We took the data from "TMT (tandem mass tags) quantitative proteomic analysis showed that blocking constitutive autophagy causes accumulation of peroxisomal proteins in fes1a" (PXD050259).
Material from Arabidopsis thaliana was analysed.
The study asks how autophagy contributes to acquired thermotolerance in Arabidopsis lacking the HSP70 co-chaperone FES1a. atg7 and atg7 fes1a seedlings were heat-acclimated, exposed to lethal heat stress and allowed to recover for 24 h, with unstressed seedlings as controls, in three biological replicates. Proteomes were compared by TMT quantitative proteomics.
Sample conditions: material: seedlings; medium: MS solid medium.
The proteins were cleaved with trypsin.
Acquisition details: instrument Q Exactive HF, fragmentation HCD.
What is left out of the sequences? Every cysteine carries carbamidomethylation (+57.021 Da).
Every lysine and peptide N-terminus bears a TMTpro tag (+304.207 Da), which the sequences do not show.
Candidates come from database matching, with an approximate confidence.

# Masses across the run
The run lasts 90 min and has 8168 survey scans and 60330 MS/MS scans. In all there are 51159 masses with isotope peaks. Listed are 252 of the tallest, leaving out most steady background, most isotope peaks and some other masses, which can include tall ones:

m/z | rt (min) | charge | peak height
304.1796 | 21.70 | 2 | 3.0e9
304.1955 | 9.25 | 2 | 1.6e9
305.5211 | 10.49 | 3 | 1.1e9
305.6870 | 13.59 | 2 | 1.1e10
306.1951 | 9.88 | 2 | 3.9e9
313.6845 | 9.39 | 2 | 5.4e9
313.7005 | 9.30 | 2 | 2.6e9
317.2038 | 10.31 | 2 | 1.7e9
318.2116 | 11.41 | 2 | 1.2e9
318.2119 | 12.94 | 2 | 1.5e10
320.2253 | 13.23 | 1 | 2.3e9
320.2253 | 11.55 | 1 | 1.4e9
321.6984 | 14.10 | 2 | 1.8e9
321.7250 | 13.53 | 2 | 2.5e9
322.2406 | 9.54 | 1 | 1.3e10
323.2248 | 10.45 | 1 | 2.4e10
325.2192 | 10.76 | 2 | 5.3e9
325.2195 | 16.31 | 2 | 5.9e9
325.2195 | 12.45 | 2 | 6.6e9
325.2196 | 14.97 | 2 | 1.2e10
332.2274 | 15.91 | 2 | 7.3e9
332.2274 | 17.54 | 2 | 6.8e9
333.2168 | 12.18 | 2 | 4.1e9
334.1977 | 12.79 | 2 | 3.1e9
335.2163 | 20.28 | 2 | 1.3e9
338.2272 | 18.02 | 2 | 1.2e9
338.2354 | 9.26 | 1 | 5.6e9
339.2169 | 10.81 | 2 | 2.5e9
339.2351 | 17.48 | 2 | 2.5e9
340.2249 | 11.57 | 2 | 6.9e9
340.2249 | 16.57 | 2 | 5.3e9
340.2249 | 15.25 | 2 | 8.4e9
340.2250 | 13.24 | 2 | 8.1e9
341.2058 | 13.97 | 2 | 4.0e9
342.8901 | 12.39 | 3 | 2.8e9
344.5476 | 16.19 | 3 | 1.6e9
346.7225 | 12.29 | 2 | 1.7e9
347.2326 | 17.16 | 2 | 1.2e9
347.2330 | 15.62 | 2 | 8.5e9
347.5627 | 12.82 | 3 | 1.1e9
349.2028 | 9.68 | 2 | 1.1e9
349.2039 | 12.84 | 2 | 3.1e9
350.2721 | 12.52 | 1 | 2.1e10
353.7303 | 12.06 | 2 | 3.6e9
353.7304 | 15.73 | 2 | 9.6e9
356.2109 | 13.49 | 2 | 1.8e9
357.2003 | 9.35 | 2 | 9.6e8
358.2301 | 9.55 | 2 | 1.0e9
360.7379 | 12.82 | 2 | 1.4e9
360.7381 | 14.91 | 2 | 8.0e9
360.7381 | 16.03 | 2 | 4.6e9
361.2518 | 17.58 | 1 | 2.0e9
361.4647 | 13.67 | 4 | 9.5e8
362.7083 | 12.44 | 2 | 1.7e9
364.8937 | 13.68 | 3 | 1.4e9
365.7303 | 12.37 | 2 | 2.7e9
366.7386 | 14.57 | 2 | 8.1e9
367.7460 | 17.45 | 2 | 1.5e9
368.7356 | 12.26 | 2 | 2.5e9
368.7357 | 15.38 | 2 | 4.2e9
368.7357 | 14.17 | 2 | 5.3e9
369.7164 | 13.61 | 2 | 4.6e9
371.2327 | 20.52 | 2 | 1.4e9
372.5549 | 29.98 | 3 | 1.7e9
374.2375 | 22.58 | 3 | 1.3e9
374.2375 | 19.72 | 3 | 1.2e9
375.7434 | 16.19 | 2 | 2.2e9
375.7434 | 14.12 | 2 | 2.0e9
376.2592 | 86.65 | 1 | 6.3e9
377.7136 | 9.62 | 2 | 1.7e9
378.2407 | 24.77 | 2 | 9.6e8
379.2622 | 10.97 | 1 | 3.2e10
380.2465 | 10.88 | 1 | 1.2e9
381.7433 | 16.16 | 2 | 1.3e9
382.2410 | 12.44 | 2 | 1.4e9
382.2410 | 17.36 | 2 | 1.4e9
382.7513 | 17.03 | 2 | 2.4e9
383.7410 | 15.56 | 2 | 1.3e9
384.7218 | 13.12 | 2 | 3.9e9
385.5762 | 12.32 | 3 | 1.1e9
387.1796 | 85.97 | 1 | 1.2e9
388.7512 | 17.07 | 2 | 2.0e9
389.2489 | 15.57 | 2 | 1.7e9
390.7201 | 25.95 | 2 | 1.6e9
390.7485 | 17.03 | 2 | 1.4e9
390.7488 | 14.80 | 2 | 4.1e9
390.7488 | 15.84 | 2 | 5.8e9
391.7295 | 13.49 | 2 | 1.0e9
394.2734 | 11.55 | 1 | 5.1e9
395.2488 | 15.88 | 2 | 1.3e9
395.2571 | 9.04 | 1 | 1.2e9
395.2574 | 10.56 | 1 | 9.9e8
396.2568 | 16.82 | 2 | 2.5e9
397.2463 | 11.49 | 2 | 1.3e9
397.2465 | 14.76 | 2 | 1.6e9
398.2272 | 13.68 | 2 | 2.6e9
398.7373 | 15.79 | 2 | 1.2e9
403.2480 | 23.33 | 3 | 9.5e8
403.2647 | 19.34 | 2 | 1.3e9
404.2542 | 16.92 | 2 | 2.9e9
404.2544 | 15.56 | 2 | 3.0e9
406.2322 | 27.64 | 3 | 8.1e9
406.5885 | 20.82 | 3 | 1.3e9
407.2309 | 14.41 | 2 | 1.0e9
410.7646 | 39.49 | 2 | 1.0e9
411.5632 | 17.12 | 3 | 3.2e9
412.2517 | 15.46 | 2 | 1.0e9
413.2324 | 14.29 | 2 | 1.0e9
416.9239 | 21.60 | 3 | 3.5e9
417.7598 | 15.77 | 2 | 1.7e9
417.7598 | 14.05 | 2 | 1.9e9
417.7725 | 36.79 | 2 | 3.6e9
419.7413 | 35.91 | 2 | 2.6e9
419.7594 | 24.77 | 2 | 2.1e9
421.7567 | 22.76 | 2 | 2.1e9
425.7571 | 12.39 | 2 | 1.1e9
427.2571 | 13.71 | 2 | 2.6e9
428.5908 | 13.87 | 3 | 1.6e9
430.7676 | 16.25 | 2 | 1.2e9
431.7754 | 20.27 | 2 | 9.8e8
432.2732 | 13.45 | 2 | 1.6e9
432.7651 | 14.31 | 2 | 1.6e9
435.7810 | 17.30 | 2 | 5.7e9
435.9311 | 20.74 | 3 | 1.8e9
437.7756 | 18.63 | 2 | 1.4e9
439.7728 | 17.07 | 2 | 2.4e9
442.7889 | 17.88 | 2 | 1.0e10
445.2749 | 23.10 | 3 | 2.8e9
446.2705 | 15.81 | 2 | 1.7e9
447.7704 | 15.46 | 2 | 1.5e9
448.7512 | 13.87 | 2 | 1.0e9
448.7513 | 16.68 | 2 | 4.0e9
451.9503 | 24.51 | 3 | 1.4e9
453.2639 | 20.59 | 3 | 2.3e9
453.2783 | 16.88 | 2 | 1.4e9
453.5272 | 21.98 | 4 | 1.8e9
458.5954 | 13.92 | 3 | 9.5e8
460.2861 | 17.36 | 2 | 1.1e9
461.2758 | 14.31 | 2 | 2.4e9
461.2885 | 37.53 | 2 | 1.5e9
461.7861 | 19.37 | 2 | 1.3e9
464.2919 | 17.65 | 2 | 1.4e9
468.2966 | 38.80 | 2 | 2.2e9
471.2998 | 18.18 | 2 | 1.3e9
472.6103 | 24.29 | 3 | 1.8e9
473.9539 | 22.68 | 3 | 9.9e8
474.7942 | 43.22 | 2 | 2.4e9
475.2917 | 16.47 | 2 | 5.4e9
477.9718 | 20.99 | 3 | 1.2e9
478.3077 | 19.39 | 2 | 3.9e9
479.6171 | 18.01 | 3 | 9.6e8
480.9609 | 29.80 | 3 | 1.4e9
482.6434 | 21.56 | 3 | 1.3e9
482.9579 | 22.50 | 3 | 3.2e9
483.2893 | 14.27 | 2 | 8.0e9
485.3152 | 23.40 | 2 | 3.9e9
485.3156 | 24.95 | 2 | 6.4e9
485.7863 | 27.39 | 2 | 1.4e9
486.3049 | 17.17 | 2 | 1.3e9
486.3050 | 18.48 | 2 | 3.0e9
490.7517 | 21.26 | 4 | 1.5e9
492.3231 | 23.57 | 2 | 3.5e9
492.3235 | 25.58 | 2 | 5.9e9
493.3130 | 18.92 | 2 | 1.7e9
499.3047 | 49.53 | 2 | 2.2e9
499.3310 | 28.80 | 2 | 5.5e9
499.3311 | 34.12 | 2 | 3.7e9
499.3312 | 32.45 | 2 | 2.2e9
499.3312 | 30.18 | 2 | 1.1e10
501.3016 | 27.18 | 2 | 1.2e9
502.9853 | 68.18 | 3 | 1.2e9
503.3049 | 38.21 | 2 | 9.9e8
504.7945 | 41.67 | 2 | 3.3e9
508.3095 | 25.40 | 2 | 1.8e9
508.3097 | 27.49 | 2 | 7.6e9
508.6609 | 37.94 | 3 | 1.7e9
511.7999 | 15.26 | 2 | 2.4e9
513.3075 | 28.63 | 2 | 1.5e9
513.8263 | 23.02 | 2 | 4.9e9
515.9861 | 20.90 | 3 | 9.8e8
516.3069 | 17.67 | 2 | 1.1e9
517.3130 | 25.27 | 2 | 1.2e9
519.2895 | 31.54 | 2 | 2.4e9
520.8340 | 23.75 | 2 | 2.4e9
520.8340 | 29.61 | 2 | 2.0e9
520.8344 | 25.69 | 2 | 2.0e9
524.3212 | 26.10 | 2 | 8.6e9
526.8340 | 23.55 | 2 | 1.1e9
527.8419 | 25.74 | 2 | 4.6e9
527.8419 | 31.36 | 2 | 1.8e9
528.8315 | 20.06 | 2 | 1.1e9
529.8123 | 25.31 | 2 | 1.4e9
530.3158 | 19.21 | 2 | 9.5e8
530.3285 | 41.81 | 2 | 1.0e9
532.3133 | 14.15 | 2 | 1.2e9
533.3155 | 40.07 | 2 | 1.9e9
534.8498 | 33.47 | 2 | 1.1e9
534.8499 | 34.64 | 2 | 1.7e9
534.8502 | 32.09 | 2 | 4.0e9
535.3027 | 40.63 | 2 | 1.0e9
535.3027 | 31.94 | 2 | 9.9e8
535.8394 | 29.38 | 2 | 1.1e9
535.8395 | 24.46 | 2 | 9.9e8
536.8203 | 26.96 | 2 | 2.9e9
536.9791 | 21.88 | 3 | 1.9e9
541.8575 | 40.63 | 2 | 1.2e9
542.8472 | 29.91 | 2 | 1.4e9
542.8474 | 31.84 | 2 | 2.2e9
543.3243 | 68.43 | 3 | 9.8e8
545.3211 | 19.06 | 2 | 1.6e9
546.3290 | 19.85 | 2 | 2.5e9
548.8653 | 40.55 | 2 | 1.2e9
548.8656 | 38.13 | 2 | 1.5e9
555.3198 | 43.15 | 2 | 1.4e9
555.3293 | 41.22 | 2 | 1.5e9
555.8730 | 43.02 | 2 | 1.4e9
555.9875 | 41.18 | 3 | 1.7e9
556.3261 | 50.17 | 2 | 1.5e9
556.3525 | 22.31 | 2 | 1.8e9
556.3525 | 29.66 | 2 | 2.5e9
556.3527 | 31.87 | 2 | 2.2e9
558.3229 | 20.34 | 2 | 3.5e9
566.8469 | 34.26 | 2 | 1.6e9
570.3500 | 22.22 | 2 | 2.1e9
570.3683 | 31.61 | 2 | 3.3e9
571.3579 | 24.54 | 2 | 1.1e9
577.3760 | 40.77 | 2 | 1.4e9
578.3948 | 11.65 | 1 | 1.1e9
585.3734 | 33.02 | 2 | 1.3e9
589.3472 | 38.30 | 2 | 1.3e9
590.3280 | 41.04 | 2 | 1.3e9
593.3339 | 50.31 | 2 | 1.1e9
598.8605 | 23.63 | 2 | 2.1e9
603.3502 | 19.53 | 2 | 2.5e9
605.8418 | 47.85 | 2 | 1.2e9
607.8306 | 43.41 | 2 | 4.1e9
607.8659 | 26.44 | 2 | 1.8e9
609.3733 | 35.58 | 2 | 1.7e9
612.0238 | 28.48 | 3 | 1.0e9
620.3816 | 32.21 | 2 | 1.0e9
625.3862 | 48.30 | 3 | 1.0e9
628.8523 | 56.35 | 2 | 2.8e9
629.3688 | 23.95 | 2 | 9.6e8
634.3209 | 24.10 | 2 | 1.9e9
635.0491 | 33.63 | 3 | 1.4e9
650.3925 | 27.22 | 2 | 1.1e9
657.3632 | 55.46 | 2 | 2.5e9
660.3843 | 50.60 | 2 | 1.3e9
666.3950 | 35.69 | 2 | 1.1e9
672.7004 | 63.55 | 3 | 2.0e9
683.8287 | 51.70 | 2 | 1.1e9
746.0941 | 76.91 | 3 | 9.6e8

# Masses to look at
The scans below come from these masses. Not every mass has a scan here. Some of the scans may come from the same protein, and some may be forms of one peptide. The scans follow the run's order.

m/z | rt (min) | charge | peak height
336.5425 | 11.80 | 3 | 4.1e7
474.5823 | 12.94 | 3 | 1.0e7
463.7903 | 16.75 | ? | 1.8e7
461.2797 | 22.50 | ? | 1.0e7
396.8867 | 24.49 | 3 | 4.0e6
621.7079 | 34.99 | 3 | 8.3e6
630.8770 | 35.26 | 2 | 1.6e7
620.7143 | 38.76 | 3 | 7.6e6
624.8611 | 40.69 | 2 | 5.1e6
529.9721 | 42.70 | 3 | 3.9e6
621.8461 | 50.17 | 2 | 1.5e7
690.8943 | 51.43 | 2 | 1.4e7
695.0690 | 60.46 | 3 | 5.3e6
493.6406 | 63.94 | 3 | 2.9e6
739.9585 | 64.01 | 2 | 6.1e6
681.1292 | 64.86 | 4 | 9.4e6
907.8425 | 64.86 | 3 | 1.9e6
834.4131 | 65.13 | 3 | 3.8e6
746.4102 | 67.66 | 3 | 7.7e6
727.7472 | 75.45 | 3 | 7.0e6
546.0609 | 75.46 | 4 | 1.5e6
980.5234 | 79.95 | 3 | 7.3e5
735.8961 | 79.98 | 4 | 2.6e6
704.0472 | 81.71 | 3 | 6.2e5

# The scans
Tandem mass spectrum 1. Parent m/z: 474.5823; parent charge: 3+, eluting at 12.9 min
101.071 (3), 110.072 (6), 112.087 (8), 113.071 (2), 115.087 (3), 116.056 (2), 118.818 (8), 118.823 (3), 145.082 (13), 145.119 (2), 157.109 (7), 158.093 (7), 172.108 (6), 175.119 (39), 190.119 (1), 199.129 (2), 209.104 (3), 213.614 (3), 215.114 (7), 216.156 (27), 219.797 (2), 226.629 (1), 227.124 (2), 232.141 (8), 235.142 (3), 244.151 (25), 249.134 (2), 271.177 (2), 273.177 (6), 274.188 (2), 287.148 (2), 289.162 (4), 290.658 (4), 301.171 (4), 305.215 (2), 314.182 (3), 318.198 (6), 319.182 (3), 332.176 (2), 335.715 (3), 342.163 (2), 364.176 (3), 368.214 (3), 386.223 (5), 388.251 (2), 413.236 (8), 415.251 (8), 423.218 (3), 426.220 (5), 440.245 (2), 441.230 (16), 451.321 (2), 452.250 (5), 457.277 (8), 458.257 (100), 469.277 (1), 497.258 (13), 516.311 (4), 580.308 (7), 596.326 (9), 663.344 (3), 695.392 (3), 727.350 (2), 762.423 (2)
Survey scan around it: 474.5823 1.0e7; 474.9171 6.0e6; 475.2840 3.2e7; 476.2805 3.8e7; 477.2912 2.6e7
Peak assignments: 175.12 -> y1; 232.14 -> y2; 289.16 -> y3; 145.08 -> y3++; 426.22 -> y4; 213.61 -> y4++; 497.26 -> y5; 249.13 -> y5++; 596.33 -> y6; 695.39 -> y7; 452.25 -> b1; 580.31 -> b2; 727.35 -> b3; 157.11 -> y1-H2O; 158.09 -> y1-NH3; 215.11 -> y2-NH3; 516.31 -> b2-CH4SO; 663.34 -> b3-CH4SO; 101.07 -> immonium Q; 110.07 -> immonium H; 112.09 -> immonium R-NH3; 305.22 -> whole tag
Top candidate: M[Oxidation]QM[Oxidation]VVAHGGR
Probability: 99%

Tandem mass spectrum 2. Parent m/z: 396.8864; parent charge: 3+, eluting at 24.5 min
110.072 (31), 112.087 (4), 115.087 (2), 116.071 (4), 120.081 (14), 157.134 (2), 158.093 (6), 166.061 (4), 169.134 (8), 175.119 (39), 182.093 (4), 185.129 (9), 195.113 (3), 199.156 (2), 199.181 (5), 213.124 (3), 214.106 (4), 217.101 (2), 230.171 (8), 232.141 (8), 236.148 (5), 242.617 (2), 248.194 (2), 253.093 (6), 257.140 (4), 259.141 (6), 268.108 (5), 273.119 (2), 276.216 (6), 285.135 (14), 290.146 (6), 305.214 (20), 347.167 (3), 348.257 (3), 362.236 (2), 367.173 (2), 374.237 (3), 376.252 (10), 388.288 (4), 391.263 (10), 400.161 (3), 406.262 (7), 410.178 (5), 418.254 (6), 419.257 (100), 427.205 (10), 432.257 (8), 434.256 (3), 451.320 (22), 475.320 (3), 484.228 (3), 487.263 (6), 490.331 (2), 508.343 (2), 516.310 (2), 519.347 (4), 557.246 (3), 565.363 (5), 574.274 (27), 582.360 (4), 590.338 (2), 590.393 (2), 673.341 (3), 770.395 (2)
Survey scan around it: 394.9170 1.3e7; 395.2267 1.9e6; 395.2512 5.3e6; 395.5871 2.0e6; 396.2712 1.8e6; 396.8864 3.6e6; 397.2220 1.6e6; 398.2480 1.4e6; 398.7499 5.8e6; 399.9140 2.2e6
Peak assignments: 175.12 -> y1; 290.15 -> y2; 427.21 -> y3; 214.11 -> y3++; 574.27 -> y4; 673.34 -> y5; 770.40 -> y6; 419.26 -> b1; 516.31 -> b2; 158.09 -> y1-NH3; 273.12 -> y2-NH3; 410.18 -> y3-NH3; 557.25 -> y4-NH3; 391.26 -> a1; 253.09 -> int(HD); 257.14 -> int(FH-CO); 285.14 -> int(FH); 400.16 -> int(FHD); 110.07 -> immonium H; 112.09 -> immonium R-NH3; 120.08 -> immonium F; 305.21 -> whole tag
Top candidate: NPVFHDR
Probability: 99%

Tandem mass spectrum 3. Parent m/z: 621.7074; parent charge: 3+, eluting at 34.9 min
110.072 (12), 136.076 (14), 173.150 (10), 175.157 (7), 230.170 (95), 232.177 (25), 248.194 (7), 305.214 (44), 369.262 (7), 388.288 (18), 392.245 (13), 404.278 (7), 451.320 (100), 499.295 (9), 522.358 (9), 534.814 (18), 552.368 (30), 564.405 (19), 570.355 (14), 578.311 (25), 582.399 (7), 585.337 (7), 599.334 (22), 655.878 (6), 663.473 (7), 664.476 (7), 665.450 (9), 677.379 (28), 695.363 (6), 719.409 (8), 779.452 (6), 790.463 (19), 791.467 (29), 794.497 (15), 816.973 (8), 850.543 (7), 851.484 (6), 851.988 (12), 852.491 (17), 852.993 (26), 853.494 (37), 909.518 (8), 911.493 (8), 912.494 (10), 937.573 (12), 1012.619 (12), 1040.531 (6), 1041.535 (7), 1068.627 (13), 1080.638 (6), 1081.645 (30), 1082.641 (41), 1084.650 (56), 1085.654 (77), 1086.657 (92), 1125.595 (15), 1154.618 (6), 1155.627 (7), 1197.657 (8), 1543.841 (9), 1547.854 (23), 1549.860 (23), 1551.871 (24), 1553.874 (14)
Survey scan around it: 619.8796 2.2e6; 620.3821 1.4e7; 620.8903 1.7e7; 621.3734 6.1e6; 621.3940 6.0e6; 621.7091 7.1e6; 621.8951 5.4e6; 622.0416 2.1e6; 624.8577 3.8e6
Peak assignments: 451.32 -> y1; 552.37 -> y2; 665.45 -> y3; 794.50 -> y4; 909.52 -> y5; 1125.60 -> y7; 369.26 -> b1++; 1068.63 -> b4; 534.81 -> b4++; 1197.66 -> b5; 599.33 -> b5++; 655.88 -> b6++; 305.21 -> whole tag
Top candidate: KSEDEITK selected as M+1
Probability: 90%

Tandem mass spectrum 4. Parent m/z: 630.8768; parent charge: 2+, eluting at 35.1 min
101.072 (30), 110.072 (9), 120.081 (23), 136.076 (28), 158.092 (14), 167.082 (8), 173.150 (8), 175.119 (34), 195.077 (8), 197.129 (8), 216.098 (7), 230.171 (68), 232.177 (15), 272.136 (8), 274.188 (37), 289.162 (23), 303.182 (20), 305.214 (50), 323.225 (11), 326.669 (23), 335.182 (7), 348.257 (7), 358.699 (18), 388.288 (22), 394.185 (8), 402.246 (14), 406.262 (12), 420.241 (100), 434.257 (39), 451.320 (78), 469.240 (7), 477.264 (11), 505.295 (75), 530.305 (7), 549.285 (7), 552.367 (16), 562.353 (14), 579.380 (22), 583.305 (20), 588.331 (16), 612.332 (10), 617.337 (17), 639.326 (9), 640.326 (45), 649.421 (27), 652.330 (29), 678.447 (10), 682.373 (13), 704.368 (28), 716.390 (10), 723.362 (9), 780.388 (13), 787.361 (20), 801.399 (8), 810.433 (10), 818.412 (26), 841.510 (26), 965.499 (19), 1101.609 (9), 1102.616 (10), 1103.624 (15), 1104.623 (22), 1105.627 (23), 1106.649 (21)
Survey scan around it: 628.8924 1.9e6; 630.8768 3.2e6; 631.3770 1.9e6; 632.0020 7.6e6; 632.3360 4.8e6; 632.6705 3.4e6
Peak assignments: nothing assigned
Top candidate: unassigned
Part of the spectrum fits: EAM[Oxidation]QM[Oxidation]FNSSQIGGR [z=3] - 175.12 -> y1; 289.16 -> y3; 402.25 -> y4; 505.30 -> b2; 530.31 -> y5; 617.34 -> y6; 652.33 -> b3; 704.37 -> y7; 780.39 -> b4; 818.41 -> y8

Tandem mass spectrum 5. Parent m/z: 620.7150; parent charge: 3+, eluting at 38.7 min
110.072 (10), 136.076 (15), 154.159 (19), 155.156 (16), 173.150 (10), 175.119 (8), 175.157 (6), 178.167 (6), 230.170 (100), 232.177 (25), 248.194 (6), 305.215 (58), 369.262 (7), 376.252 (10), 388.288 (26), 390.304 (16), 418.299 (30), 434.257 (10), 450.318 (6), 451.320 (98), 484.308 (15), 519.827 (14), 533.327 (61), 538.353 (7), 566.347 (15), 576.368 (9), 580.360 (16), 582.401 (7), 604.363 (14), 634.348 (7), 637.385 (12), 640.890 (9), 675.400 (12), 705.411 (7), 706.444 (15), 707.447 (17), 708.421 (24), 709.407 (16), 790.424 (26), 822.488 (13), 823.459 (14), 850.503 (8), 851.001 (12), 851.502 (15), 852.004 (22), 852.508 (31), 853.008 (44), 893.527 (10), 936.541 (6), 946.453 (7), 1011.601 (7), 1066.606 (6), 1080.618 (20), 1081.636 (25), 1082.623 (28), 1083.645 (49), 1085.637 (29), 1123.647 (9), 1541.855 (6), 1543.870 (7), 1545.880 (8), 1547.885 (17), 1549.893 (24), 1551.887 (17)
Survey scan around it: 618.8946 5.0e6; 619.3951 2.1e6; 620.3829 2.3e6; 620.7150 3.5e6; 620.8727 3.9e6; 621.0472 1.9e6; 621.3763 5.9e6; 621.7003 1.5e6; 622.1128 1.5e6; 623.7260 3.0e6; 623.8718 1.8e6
Peak assignments: 451.32 -> y1; 580.36 -> y2; 709.41 -> y3; 822.49 -> y4; 893.53 -> y5; 369.26 -> b1++; 484.31 -> b3++; 519.83 -> b4++; 576.37 -> b5++; 640.89 -> b6++; 705.41 -> b7++; 305.22 -> whole tag
Top candidate: KTEALEEK
Probability: 99%

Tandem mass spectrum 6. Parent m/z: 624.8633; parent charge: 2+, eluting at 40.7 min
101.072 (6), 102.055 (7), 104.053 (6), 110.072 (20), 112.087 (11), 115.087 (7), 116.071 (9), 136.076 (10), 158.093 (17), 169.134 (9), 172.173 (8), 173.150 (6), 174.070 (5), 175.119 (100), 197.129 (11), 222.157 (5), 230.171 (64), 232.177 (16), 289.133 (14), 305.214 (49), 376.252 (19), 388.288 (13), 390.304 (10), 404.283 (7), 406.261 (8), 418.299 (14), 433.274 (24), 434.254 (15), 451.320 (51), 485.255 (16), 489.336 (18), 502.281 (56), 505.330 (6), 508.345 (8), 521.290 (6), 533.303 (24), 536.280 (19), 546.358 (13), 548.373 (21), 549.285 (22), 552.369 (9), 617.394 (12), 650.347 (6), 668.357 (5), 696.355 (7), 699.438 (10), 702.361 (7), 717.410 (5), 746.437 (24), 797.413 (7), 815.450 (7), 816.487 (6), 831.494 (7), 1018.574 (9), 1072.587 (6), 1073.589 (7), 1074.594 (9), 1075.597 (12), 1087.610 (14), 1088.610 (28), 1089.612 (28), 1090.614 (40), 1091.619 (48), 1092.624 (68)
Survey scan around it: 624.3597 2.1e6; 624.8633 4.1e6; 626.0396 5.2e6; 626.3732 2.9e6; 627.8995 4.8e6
Peak assignments: 175.12 -> y1; 502.28 -> y4; 702.36 -> y6; 815.45 -> y7; 433.27 -> b1; 546.36 -> b2; 617.39 -> b3; 746.44 -> b4; 158.09 -> y1-NH3; 289.13 -> y2-NH3; 485.26 -> y4-NH3; 101.07 -> immonium Q; 102.06 -> immonium E; 104.05 -> immonium M; 112.09 -> immonium R-NH3; 305.21 -> whole tag
Top candidate: QIAEPVMR selected as M+1
Probability: 98%

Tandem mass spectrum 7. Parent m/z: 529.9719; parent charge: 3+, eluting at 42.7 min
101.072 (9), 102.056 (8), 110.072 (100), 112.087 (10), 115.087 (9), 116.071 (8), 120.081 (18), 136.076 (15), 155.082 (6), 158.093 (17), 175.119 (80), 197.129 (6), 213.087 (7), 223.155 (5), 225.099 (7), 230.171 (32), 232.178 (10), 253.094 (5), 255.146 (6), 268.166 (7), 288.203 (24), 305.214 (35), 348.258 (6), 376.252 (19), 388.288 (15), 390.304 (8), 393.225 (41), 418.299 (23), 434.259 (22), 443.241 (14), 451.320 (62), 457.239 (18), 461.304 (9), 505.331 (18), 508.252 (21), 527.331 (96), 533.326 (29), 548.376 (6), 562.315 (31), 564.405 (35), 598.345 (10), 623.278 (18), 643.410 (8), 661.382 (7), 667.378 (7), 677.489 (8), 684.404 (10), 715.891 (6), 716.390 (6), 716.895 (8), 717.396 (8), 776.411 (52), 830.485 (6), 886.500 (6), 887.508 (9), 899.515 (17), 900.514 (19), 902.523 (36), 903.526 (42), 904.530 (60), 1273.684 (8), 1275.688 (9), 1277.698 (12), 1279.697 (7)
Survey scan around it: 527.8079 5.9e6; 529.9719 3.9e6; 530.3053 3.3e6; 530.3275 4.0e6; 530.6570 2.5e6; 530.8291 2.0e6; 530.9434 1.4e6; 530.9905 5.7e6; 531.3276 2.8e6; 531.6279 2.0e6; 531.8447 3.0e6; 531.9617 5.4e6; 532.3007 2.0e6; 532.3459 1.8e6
Peak assignments: 175.12 -> y1; 393.23 -> y3; 508.25 -> y4; 623.28 -> y5; 418.30 -> b1; 598.35 -> b5++; 158.09 -> y1-NH3; 390.30 -> a1; 112.09 -> immonium R-NH3; 120.08 -> immonium F; 305.21 -> whole tag
Top candidate: LKDDDFAR
Probability: 98%

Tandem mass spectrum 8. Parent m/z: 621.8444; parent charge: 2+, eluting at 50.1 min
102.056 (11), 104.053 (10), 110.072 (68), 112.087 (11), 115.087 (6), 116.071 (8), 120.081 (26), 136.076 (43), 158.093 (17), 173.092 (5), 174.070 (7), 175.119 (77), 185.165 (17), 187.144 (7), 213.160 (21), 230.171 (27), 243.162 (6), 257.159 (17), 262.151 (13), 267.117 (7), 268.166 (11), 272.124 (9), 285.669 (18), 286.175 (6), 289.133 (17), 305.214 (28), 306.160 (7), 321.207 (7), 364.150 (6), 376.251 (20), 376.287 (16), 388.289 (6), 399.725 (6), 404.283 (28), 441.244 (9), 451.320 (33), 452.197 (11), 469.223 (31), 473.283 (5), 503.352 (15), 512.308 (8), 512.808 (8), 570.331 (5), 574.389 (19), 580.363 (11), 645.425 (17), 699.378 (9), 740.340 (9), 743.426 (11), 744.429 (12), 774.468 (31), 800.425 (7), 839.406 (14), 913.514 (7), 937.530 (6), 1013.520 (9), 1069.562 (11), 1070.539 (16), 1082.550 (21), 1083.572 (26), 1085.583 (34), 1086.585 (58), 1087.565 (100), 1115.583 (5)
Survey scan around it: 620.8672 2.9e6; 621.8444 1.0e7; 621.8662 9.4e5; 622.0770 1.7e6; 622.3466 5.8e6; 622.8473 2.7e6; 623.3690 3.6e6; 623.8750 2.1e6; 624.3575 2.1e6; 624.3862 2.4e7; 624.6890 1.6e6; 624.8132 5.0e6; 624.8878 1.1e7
Peak assignments: 175.12 -> y1; 306.16 -> y2; 469.22 -> y3; 740.34 -> y6; 839.41 -> y7; 404.28 -> b1; 503.35 -> b2; 574.39 -> b3; 645.43 -> b4; 774.47 -> b5; 937.53 -> b6; 158.09 -> y1-NH3; 289.13 -> y2-NH3; 452.20 -> y3-NH3; 376.29 -> a1; 272.12 -> int(AAE); 364.15 -> int(AEY); 102.06 -> immonium E; 104.05 -> immonium M; 112.09 -> immonium R-NH3; 136.08 -> immonium Y; 305.21 -> whole tag
Top candidate: VVAAEYMR
Probability: 99%

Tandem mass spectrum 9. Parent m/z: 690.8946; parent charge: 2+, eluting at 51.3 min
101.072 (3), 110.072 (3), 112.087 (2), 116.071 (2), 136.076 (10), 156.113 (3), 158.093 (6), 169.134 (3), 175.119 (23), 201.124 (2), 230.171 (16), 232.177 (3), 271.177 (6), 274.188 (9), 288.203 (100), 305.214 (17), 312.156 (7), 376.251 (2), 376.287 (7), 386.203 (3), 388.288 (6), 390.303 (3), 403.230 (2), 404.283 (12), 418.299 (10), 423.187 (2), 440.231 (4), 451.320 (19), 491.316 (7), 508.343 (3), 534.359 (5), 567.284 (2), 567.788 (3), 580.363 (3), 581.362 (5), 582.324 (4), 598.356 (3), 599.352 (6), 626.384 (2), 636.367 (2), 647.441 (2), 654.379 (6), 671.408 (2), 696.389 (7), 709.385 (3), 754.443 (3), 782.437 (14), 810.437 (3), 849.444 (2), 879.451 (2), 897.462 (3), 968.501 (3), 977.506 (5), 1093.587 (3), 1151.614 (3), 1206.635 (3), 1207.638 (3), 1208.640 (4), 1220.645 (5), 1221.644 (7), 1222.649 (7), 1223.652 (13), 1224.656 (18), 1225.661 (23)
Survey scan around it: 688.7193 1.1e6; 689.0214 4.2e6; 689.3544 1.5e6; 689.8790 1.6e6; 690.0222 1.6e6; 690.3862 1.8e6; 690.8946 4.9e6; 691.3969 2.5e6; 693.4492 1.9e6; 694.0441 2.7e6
Peak assignments: 175.12 -> y1; 288.20 -> y2; 403.23 -> y3; 599.35 -> y5; 977.51 -> y8; 404.28 -> b1; 491.32 -> b2; 654.38 -> b3; 782.44 -> b4; 1093.59 -> b7; 158.09 -> y1-NH3; 271.18 -> y2-NH3; 386.20 -> y3-NH3; 582.32 -> y5-NH3; 636.37 -> b3-H2O; 376.29 -> a1; 626.38 -> a3; 754.44 -> a4; 312.16 -> int(PVD); 101.07 -> immonium Q; 112.09 -> immonium R-NH3; 136.08 -> immonium Y; 305.21 -> whole tag
Top candidate: VSYQPVDLR
Probability: 99%

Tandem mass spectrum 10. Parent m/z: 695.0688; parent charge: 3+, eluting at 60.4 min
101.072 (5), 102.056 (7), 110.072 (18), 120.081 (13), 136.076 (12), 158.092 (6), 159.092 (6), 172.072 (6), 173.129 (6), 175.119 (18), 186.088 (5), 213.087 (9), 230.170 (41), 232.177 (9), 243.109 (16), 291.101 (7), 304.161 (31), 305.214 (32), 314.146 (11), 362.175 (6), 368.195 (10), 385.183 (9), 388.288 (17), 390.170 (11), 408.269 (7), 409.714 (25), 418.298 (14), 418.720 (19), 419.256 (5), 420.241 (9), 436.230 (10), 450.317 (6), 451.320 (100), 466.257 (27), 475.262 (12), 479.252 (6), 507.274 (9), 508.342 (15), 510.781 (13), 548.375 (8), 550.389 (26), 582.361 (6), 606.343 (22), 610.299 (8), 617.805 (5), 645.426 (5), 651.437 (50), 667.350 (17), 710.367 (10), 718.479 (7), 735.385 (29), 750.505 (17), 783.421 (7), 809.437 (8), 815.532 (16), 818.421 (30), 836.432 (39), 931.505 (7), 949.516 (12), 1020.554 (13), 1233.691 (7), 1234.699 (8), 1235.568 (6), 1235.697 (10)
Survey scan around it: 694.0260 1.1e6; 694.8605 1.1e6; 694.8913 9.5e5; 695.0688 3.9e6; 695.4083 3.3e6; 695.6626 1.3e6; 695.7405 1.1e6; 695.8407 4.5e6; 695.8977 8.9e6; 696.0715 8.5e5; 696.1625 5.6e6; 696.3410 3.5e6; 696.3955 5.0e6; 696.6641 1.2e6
Peak assignments: 451.32 -> y1; 550.39 -> y2; 651.44 -> y3; 750.51 -> y4; 420.24 -> b1; 507.27 -> b2; 606.34 -> b3; 735.39 -> b4; 836.43 -> b5; 949.52 -> b6; 1020.55 -> b7; 818.42 -> b5-H2O; 931.51 -> b6-H2O; 243.11 -> int(AGN); 314.15 -> int(AAGN); 102.06 -> immonium E; 305.21 -> whole tag
Top candidate: DSVETLAAGNAVTVK
Probability: 99%

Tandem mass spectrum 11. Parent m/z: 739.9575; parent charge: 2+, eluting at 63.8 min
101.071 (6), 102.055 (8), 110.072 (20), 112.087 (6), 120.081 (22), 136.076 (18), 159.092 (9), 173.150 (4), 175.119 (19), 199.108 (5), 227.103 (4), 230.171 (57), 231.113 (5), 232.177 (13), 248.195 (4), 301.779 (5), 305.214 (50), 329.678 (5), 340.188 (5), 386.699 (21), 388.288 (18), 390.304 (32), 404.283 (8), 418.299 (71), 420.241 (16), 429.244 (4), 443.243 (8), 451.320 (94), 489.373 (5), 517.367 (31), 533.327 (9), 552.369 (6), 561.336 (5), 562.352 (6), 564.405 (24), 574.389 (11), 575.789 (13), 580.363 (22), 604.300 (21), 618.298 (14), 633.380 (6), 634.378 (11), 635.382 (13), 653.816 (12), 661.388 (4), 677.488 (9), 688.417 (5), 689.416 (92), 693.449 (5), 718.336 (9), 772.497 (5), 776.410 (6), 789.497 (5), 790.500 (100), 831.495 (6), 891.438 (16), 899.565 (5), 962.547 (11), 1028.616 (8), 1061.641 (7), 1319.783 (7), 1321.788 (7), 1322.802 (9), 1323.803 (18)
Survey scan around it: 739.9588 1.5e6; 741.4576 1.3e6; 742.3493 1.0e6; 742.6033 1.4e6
Peak assignments: 451.32 -> y1; 580.36 -> y2; 693.45 -> y3; 790.50 -> y4; 962.55 -> y6; 418.30 -> b1; 517.37 -> b2; 574.39 -> b3; 689.42 -> b4; 562.35 -> y2-H2O; 390.30 -> a1; 489.37 -> a2; 340.19 -> int(PLE); 102.06 -> immonium E; 305.21 -> whole tag
Top candidate: LVGDPLEK
Probability: 99%

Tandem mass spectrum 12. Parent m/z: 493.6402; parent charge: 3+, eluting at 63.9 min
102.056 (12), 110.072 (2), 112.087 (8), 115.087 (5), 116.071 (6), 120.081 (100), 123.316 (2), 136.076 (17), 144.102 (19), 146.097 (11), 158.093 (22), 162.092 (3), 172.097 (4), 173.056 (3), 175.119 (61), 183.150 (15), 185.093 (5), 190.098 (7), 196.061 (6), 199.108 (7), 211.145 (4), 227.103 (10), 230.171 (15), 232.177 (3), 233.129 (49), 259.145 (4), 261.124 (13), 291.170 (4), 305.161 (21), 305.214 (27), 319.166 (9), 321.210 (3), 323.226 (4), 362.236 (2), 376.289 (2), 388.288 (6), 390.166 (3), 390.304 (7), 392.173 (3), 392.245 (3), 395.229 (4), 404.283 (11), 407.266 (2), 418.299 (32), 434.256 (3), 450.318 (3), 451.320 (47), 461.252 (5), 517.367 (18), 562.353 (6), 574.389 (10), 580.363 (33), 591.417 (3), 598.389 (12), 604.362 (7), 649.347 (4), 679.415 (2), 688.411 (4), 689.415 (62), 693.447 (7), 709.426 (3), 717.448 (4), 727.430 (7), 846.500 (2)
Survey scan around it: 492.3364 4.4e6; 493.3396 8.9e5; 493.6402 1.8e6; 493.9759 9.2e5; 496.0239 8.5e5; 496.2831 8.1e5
Same neutral mass as scan 11, at another charge and at about the same time. Recurring here: that scan's b1, b2, b3, b4, y1, y2 and y3.
Peak assignments: 451.32 -> y1; 580.36 -> y2; 693.45 -> y3; 418.30 -> b1; 517.37 -> b2; 574.39 -> b3; 689.42 -> b4; 562.35 -> y2-H2O; 390.30 -> a1; 102.06 -> immonium E; 305.21 -> whole tag
Top candidate: LVGDPLEK
Probability: 99%

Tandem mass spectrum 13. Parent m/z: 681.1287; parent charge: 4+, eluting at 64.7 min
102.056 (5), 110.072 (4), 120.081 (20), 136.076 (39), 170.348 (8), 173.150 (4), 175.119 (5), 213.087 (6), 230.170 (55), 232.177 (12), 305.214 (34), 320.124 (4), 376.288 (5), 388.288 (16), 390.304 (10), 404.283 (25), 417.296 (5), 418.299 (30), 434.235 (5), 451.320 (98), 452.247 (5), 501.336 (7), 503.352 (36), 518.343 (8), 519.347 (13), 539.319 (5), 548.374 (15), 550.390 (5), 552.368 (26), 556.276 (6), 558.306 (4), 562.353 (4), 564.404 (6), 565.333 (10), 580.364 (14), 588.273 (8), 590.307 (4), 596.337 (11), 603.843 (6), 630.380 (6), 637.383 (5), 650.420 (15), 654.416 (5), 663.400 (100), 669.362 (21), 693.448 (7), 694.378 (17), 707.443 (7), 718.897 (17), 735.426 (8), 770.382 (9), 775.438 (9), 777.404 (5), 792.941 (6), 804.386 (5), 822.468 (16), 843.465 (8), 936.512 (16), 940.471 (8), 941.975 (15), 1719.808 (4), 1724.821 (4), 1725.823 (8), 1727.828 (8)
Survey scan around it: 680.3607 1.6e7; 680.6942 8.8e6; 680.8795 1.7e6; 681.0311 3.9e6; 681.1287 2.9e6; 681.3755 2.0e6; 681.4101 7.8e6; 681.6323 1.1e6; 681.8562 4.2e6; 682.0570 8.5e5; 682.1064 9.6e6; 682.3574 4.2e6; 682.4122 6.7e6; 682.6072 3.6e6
Peak assignments: 451.32 -> y1; 580.36 -> y2; 693.45 -> y3; 735.43 -> y8++; 792.94 -> y9++; 843.47 -> y10++; 404.28 -> b1; 503.35 -> b2; 650.42 -> b3; 707.44 -> b4; 822.47 -> b5; 936.51 -> b6; 562.35 -> y2-H2O; 376.29 -> a1; 320.12 -> int(FGD); 102.06 -> immonium E; 120.08 -> immonium F; 305.21 -> whole tag
Top candidate: VVFGDNVTDGGKDDLEK selected as M+1
Probability: 99%

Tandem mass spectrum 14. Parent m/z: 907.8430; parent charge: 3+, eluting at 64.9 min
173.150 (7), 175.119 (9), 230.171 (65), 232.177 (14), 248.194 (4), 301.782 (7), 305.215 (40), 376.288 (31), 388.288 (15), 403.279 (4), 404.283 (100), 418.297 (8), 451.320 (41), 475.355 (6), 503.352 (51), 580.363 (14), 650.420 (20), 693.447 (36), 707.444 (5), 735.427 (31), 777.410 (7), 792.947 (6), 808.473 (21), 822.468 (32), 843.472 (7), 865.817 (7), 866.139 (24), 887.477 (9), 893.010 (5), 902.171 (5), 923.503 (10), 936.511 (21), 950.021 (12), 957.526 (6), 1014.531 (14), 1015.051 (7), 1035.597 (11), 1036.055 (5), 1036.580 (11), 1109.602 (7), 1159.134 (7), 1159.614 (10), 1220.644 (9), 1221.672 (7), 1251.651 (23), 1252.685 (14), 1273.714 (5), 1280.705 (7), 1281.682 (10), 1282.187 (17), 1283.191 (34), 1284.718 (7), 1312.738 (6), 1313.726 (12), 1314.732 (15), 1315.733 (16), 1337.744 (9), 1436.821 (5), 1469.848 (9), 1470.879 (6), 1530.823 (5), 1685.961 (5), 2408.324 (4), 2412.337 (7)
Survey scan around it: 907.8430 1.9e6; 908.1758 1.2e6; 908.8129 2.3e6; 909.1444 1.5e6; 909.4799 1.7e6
Peak assignments: 451.32 -> y1; 580.36 -> y2; 693.45 -> y3; 808.47 -> y4; 923.50 -> y5; 1469.85 -> y8; 735.43 -> y8++; 792.95 -> y9++; 843.47 -> y10++; 950.02 -> y12++; 404.28 -> b1; 503.35 -> b2; 650.42 -> b3; 707.44 -> b4; 822.47 -> b5; 936.51 -> b6; 1251.65 -> b9; 1014.53 -> b14++; 376.29 -> a1; 475.36 -> a2; 305.22 -> whole tag
Top candidate: VVFGDNVTDGGKDDLEK selected as M+1
Probability: 99%

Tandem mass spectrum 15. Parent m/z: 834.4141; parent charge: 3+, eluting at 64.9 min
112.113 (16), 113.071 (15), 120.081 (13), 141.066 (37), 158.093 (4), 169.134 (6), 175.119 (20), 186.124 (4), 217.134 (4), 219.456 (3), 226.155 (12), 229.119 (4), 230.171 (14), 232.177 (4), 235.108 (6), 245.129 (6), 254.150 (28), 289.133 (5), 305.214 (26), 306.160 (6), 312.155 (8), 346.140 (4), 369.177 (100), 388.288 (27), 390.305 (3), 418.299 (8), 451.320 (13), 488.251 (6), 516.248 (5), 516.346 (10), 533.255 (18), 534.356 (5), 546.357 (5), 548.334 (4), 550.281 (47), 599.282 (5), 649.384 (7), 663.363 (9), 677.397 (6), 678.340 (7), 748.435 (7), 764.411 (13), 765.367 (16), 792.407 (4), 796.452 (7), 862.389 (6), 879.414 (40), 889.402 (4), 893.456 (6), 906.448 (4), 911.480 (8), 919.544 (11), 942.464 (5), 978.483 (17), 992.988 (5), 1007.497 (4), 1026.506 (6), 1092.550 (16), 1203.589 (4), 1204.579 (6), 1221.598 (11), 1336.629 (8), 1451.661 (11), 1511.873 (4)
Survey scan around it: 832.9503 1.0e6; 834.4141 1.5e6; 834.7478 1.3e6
Peak assignments: nothing assigned
Top candidate: no peptide assigned

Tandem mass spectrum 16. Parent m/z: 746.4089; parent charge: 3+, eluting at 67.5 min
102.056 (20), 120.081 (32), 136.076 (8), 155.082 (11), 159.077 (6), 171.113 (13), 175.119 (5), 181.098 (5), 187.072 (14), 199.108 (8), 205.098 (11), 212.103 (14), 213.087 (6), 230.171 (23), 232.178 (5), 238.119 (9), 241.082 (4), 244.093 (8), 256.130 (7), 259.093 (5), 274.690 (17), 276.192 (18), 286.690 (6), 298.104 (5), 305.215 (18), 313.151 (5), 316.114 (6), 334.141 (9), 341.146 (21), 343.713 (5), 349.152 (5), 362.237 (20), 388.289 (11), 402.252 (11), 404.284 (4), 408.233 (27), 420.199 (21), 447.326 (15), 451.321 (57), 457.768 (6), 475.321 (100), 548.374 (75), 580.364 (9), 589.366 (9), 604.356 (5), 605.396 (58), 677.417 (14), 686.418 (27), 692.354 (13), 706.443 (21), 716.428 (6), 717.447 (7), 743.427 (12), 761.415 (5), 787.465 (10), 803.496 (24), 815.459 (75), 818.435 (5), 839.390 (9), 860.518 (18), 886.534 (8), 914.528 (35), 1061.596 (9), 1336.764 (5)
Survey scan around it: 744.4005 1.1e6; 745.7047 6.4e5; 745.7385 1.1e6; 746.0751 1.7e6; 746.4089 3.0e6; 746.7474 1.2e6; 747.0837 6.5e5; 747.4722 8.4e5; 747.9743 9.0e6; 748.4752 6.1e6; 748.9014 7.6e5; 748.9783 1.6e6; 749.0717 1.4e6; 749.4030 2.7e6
Peak assignments: 451.32 -> y1; 548.37 -> y2; 274.69 -> y2++; 605.40 -> y3; 706.44 -> y4; 803.50 -> y5; 402.25 -> y5++; 860.52 -> y6; 362.24 -> b1; 475.32 -> b2; 686.42 -> b4; 815.46 -> b5; 914.53 -> b6; 1061.60 -> b7; 447.33 -> a2; 787.47 -> a5; 886.53 -> a6; 155.08 -> int(GP); 159.08 -> int(TG); 171.11 -> int(PT-CO); 181.10 -> int(PT-H2O); 187.07 -> int(GE); 199.11 -> int(PT); 205.10 -> int(FG); 212.10 -> int(PN); 238.12 -> int(GPT-H2O); 241.08 -> int(EE-H2O); 244.09 -> int(NE); 256.13 -> int(GPT); 259.09 -> int(EE); 298.10 -> int(GEE-H2O); 313.15 -> int(GPTG); 316.11 -> int(GEE); 334.14 -> int(FGE); 341.15 -> int(PNE); 102.06 -> immonium E; 120.08 -> immonium F; 305.22 -> whole tag
Top candidate: GLPNEVFGEEGPTGPK selected as M+1
Probability: 99%

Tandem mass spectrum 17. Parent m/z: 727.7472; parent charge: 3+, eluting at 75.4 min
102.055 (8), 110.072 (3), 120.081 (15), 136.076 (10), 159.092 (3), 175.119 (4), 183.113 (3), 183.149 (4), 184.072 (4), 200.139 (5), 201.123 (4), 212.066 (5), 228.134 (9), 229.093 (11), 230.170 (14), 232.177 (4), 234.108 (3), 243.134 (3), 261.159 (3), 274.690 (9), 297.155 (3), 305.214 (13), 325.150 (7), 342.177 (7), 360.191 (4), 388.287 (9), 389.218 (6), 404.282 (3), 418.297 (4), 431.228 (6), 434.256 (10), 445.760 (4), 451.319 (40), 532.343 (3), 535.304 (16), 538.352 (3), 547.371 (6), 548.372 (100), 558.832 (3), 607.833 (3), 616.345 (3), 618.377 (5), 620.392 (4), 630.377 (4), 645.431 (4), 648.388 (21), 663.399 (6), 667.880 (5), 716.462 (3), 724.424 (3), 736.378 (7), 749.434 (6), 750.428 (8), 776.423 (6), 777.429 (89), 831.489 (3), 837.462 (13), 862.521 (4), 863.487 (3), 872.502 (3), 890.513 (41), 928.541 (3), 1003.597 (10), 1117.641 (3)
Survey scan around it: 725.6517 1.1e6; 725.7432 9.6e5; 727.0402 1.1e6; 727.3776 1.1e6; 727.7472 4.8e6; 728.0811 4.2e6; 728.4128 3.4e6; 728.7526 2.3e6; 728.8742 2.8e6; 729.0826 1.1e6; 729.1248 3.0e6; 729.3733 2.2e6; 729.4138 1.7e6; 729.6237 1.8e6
Peak assignments: 451.32 -> y1; 548.37 -> y2; 274.69 -> y2++; 663.40 -> y3; 750.43 -> y4; 837.46 -> y5; 434.26 -> b1; 535.30 -> b2; 648.39 -> b3; 777.43 -> b4; 890.51 -> b5; 1003.60 -> b6; 1117.64 -> b7; 630.38 -> b3-H2O; 872.50 -> b5-H2O; 620.39 -> a3; 749.43 -> a4; 862.52 -> a5; 183.11 -> int(LS-H2O); 200.14 -> int(LN-CO); 201.12 -> int(LS); 228.13 -> int(LN); 229.09 -> int(NN); 243.13 -> int(IE); 342.18 -> int(LNN); 102.06 -> immonium E; 305.21 -> whole tag
Top candidate: ETIEILNNLSSDPK
Probability: 99%

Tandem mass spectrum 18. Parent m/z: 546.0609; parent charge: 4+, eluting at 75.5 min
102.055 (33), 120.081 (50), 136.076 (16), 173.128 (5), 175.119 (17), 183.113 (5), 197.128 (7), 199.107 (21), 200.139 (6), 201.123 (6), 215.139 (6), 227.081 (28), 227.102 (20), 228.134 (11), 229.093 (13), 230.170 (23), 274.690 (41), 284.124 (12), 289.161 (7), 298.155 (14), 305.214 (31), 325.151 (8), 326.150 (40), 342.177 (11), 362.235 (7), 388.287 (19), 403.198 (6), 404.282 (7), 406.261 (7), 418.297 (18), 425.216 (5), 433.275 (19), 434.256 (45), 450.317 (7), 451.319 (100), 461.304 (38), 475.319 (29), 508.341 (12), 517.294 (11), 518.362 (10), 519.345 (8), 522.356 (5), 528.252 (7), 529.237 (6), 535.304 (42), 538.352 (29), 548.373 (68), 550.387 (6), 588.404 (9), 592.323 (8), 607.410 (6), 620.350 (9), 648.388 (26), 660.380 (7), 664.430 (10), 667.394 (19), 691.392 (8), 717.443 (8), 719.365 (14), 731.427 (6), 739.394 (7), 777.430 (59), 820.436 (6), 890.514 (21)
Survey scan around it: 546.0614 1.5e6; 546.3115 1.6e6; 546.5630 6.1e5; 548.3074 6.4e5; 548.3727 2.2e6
Same neutral mass as scan 17, in a different charge state and at about the same time. Shared peaks include scan 17's b1, b2, b3, b4, b5, y1, y2 and y2++.
Peak assignments: 451.32 -> y1; 548.37 -> y2; 274.69 -> y2++; 434.26 -> b1; 535.30 -> b2; 648.39 -> b3; 777.43 -> b4; 890.51 -> b5; 820.44 -> y5-NH3; 517.29 -> b2-H2O; 406.26 -> a1; 342.18 -> int(LNN); 102.06 -> immonium E; 305.21 -> whole tag
Top candidate: ETIEILNNLSSDPK
Probability: 99%

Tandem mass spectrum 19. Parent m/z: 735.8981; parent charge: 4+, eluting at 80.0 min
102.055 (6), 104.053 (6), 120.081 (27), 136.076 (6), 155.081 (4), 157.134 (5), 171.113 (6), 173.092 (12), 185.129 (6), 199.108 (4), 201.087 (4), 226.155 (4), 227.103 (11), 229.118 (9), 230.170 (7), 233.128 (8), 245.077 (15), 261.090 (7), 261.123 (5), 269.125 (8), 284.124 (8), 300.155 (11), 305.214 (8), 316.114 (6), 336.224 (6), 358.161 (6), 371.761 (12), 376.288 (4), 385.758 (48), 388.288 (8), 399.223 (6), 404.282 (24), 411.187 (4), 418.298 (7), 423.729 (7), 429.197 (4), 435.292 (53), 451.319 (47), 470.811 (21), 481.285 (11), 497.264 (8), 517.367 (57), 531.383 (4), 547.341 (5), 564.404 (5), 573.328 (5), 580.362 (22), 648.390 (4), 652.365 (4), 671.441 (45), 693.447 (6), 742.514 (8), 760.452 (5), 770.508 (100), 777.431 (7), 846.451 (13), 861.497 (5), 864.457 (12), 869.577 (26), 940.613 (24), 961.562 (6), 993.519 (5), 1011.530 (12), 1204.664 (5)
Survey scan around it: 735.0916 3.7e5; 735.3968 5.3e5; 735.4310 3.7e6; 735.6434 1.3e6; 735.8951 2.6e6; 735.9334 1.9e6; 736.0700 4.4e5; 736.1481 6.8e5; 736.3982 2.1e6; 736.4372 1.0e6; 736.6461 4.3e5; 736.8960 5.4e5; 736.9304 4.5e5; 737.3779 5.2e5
Peak assignments: 451.32 -> y1; 580.36 -> y2; 693.45 -> y3; 961.56 -> y6; 481.29 -> y6++; 573.33 -> y8++; 547.34 -> b2; 648.39 -> b3; 777.43 -> b4; 864.46 -> b5; 1011.53 -> b6; 846.45 -> b5-H2O; 993.52 -> b6-H2O; 269.13 -> int(PGN); 411.19 -> int(PEPS); 102.06 -> immonium E; 104.05 -> immonium M; 120.08 -> immonium F; 305.21 -> whole tag
Top candidate: ELTESFMEALIPEPSPGNIEK selected as M+1
Probability: 99%

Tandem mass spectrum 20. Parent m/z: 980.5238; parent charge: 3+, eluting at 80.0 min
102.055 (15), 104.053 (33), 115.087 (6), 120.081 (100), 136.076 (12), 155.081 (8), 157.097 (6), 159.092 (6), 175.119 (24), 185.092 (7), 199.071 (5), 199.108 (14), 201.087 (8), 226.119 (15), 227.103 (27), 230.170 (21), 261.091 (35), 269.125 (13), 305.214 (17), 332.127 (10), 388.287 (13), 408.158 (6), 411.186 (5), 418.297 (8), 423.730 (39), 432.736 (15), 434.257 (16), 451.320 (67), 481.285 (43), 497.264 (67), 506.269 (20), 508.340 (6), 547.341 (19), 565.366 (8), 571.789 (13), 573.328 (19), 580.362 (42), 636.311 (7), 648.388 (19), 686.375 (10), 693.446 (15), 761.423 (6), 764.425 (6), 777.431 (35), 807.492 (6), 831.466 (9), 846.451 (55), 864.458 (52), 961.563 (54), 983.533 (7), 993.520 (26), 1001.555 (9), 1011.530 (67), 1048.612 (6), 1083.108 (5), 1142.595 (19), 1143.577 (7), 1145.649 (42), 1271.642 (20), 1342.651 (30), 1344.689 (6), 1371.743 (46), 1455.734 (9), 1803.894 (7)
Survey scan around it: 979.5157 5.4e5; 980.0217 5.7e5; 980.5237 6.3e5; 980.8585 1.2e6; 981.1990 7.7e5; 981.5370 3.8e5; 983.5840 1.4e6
Peak assignments: 451.32 -> y1; 580.36 -> y2; 693.45 -> y3; 807.49 -> y4; 961.56 -> y6; 481.29 -> y6++; 1145.65 -> y8; 573.33 -> y8++; 1371.74 -> y10; 686.38 -> y10++; 434.26 -> b1; 547.34 -> b2; 648.39 -> b3; 777.43 -> b4; 864.46 -> b5; 1011.53 -> b6; 1342.65 -> b9; 1455.73 -> b10; 846.45 -> b5-H2O; 993.52 -> b6-H2O; 983.53 -> a6; 155.08 -> int(PG); 157.10 -> int(PS-CO); 185.09 -> int(PS); 199.11 -> int(PE-CO); 201.09 -> int(EA); 227.10 -> int(PE); 261.09 -> int(ME); 269.13 -> int(PGN); 332.13 -> int(MEA); 408.16 -> int(FME); 411.19 -> int(PEPS); 102.06 -> immonium E; 104.05 -> immonium M; 120.08 -> immonium F; 305.21 -> whole tag
Top candidate: ELTESFMEALIPEPSPGNIEK
Probability: 99%

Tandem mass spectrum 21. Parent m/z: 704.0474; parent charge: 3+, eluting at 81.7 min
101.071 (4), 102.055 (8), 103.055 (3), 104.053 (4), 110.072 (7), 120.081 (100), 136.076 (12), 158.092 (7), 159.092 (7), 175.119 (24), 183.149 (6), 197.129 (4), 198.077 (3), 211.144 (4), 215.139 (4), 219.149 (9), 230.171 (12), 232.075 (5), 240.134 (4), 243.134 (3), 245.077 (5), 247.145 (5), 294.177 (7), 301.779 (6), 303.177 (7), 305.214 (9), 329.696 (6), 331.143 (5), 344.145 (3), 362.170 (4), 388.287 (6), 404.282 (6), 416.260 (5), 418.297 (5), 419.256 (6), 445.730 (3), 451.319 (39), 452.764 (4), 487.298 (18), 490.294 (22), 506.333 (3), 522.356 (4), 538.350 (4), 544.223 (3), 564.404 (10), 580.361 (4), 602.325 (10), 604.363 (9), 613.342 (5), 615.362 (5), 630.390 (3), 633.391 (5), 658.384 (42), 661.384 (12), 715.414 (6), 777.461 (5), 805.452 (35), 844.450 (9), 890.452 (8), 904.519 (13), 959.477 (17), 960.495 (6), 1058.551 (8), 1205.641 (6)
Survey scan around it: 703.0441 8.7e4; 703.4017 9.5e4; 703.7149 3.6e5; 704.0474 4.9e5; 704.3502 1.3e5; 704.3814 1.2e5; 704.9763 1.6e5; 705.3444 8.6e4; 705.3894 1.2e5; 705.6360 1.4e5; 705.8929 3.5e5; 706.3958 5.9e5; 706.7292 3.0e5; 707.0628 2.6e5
Peak assignments: 175.12 -> y1; 303.18 -> y3; 416.26 -> y4; 487.30 -> y5; 602.33 -> y6; 715.41 -> y7; 844.45 -> y8; 959.48 -> y9; 1058.55 -> y10; 419.26 -> b1; 490.29 -> b2; 658.38 -> b4; 805.45 -> b5; 904.52 -> b6; 158.09 -> y1-NH3; 630.39 -> a4; 777.46 -> a5; 215.14 -> int(EI-CO); 219.15 -> int(FV-CO); 240.13 -> int(APA); 243.13 -> int(EI); 245.08 -> int(DE); 247.15 -> int(FV); 344.15 -> int(VDE); 362.17 -> int(FVD); 102.06 -> immonium E; 120.08 -> immonium F; 305.21 -> whole tag
Top candidate: NAPAFVFVDEIDAIAGR selected as M+1
Probability: 99%

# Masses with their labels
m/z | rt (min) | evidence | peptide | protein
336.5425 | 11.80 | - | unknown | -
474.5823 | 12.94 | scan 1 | M[Oxidation]QM[Oxidation]VVAHGGR | FTSH12
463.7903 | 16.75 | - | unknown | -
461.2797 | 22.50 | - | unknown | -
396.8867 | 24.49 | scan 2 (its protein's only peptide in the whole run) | NPVFHDR | T20K12.230 (rests on one peptide)
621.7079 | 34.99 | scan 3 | KSEDEITK selected as M+1 | -
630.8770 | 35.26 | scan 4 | unknown | -
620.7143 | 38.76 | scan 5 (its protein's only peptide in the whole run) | KTEALEEK | CCaP3 (rests on one peptide)
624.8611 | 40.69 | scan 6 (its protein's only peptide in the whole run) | QIAEPVMR selected as M+1 | TPS5 (rests on one peptide)
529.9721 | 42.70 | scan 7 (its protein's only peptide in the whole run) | LKDDDFAR | DGK5 (rests on one peptide)
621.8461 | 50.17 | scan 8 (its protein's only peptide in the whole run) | VVAAEYMR | Vacuolar protein sorting-associated protein 62 (A0A654F1S3) (rests on one peptide)
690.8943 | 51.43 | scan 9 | VSYQPVDLR | FTSH12
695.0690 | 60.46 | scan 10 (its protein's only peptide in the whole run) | DSVETLAAGNAVTVK | Uncharacterized protein (A0A654G3Z0) (rests on one peptide)
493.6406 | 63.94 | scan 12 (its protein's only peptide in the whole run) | LVGDPLEK | PDR2 (rests on one peptide)
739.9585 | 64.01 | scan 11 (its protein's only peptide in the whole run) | LVGDPLEK | PDR2 (rests on one peptide)
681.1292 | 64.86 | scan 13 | VVFGDNVTDGGKDDLEK selected as M+1 | FTSH12
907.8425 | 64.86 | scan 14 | VVFGDNVTDGGKDDLEK selected as M+1 | FTSH12
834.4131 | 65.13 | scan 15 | unknown | -
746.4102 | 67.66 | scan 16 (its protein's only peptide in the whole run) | GLPNEVFGEEGPTGPK selected as M+1 | Vacuolar protein sorting-associated protein 62 (A0A654F1S3) (rests on one peptide)
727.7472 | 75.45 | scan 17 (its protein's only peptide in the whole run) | ETIEILNNLSSDPK | TPS5 (rests on one peptide)
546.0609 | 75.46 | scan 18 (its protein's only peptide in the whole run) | ETIEILNNLSSDPK | TPS5 (rests on one peptide)
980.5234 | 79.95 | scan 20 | ELTESFMEALIPEPSPGNIEK | FTSH12
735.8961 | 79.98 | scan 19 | ELTESFMEALIPEPSPGNIEK selected as M+1 | FTSH12
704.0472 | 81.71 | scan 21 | NAPAFVFVDEIDAIAGR selected as M+1 | FTSH12

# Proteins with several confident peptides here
- Scans 1, 9, 13, 14, 19, 20 and 21: 5 peptides of ATP-dependent zinc metalloprotease FTSH 12, chloroplastic (FTSH12, Q9SAJ3). These scans cover residues 185-205, 583-599, 822-831, 836-852 and 993-1001 of its 1008 residues.
- Scans 6, 17 and 18: 2 peptides of Alpha,alpha-trehalose-phosphate synthase [UDP-forming] 5 (TPS5, O23617). These scans cover residues 615-628 and 683-690 of its 862 residues.
- Scans 8 and 16: 2 peptides of Vacuolar protein sorting-associated protein 62 (At2g44230, A0A654F1S3). These scans cover residues 461-468 and 517-532 of its 542 residues.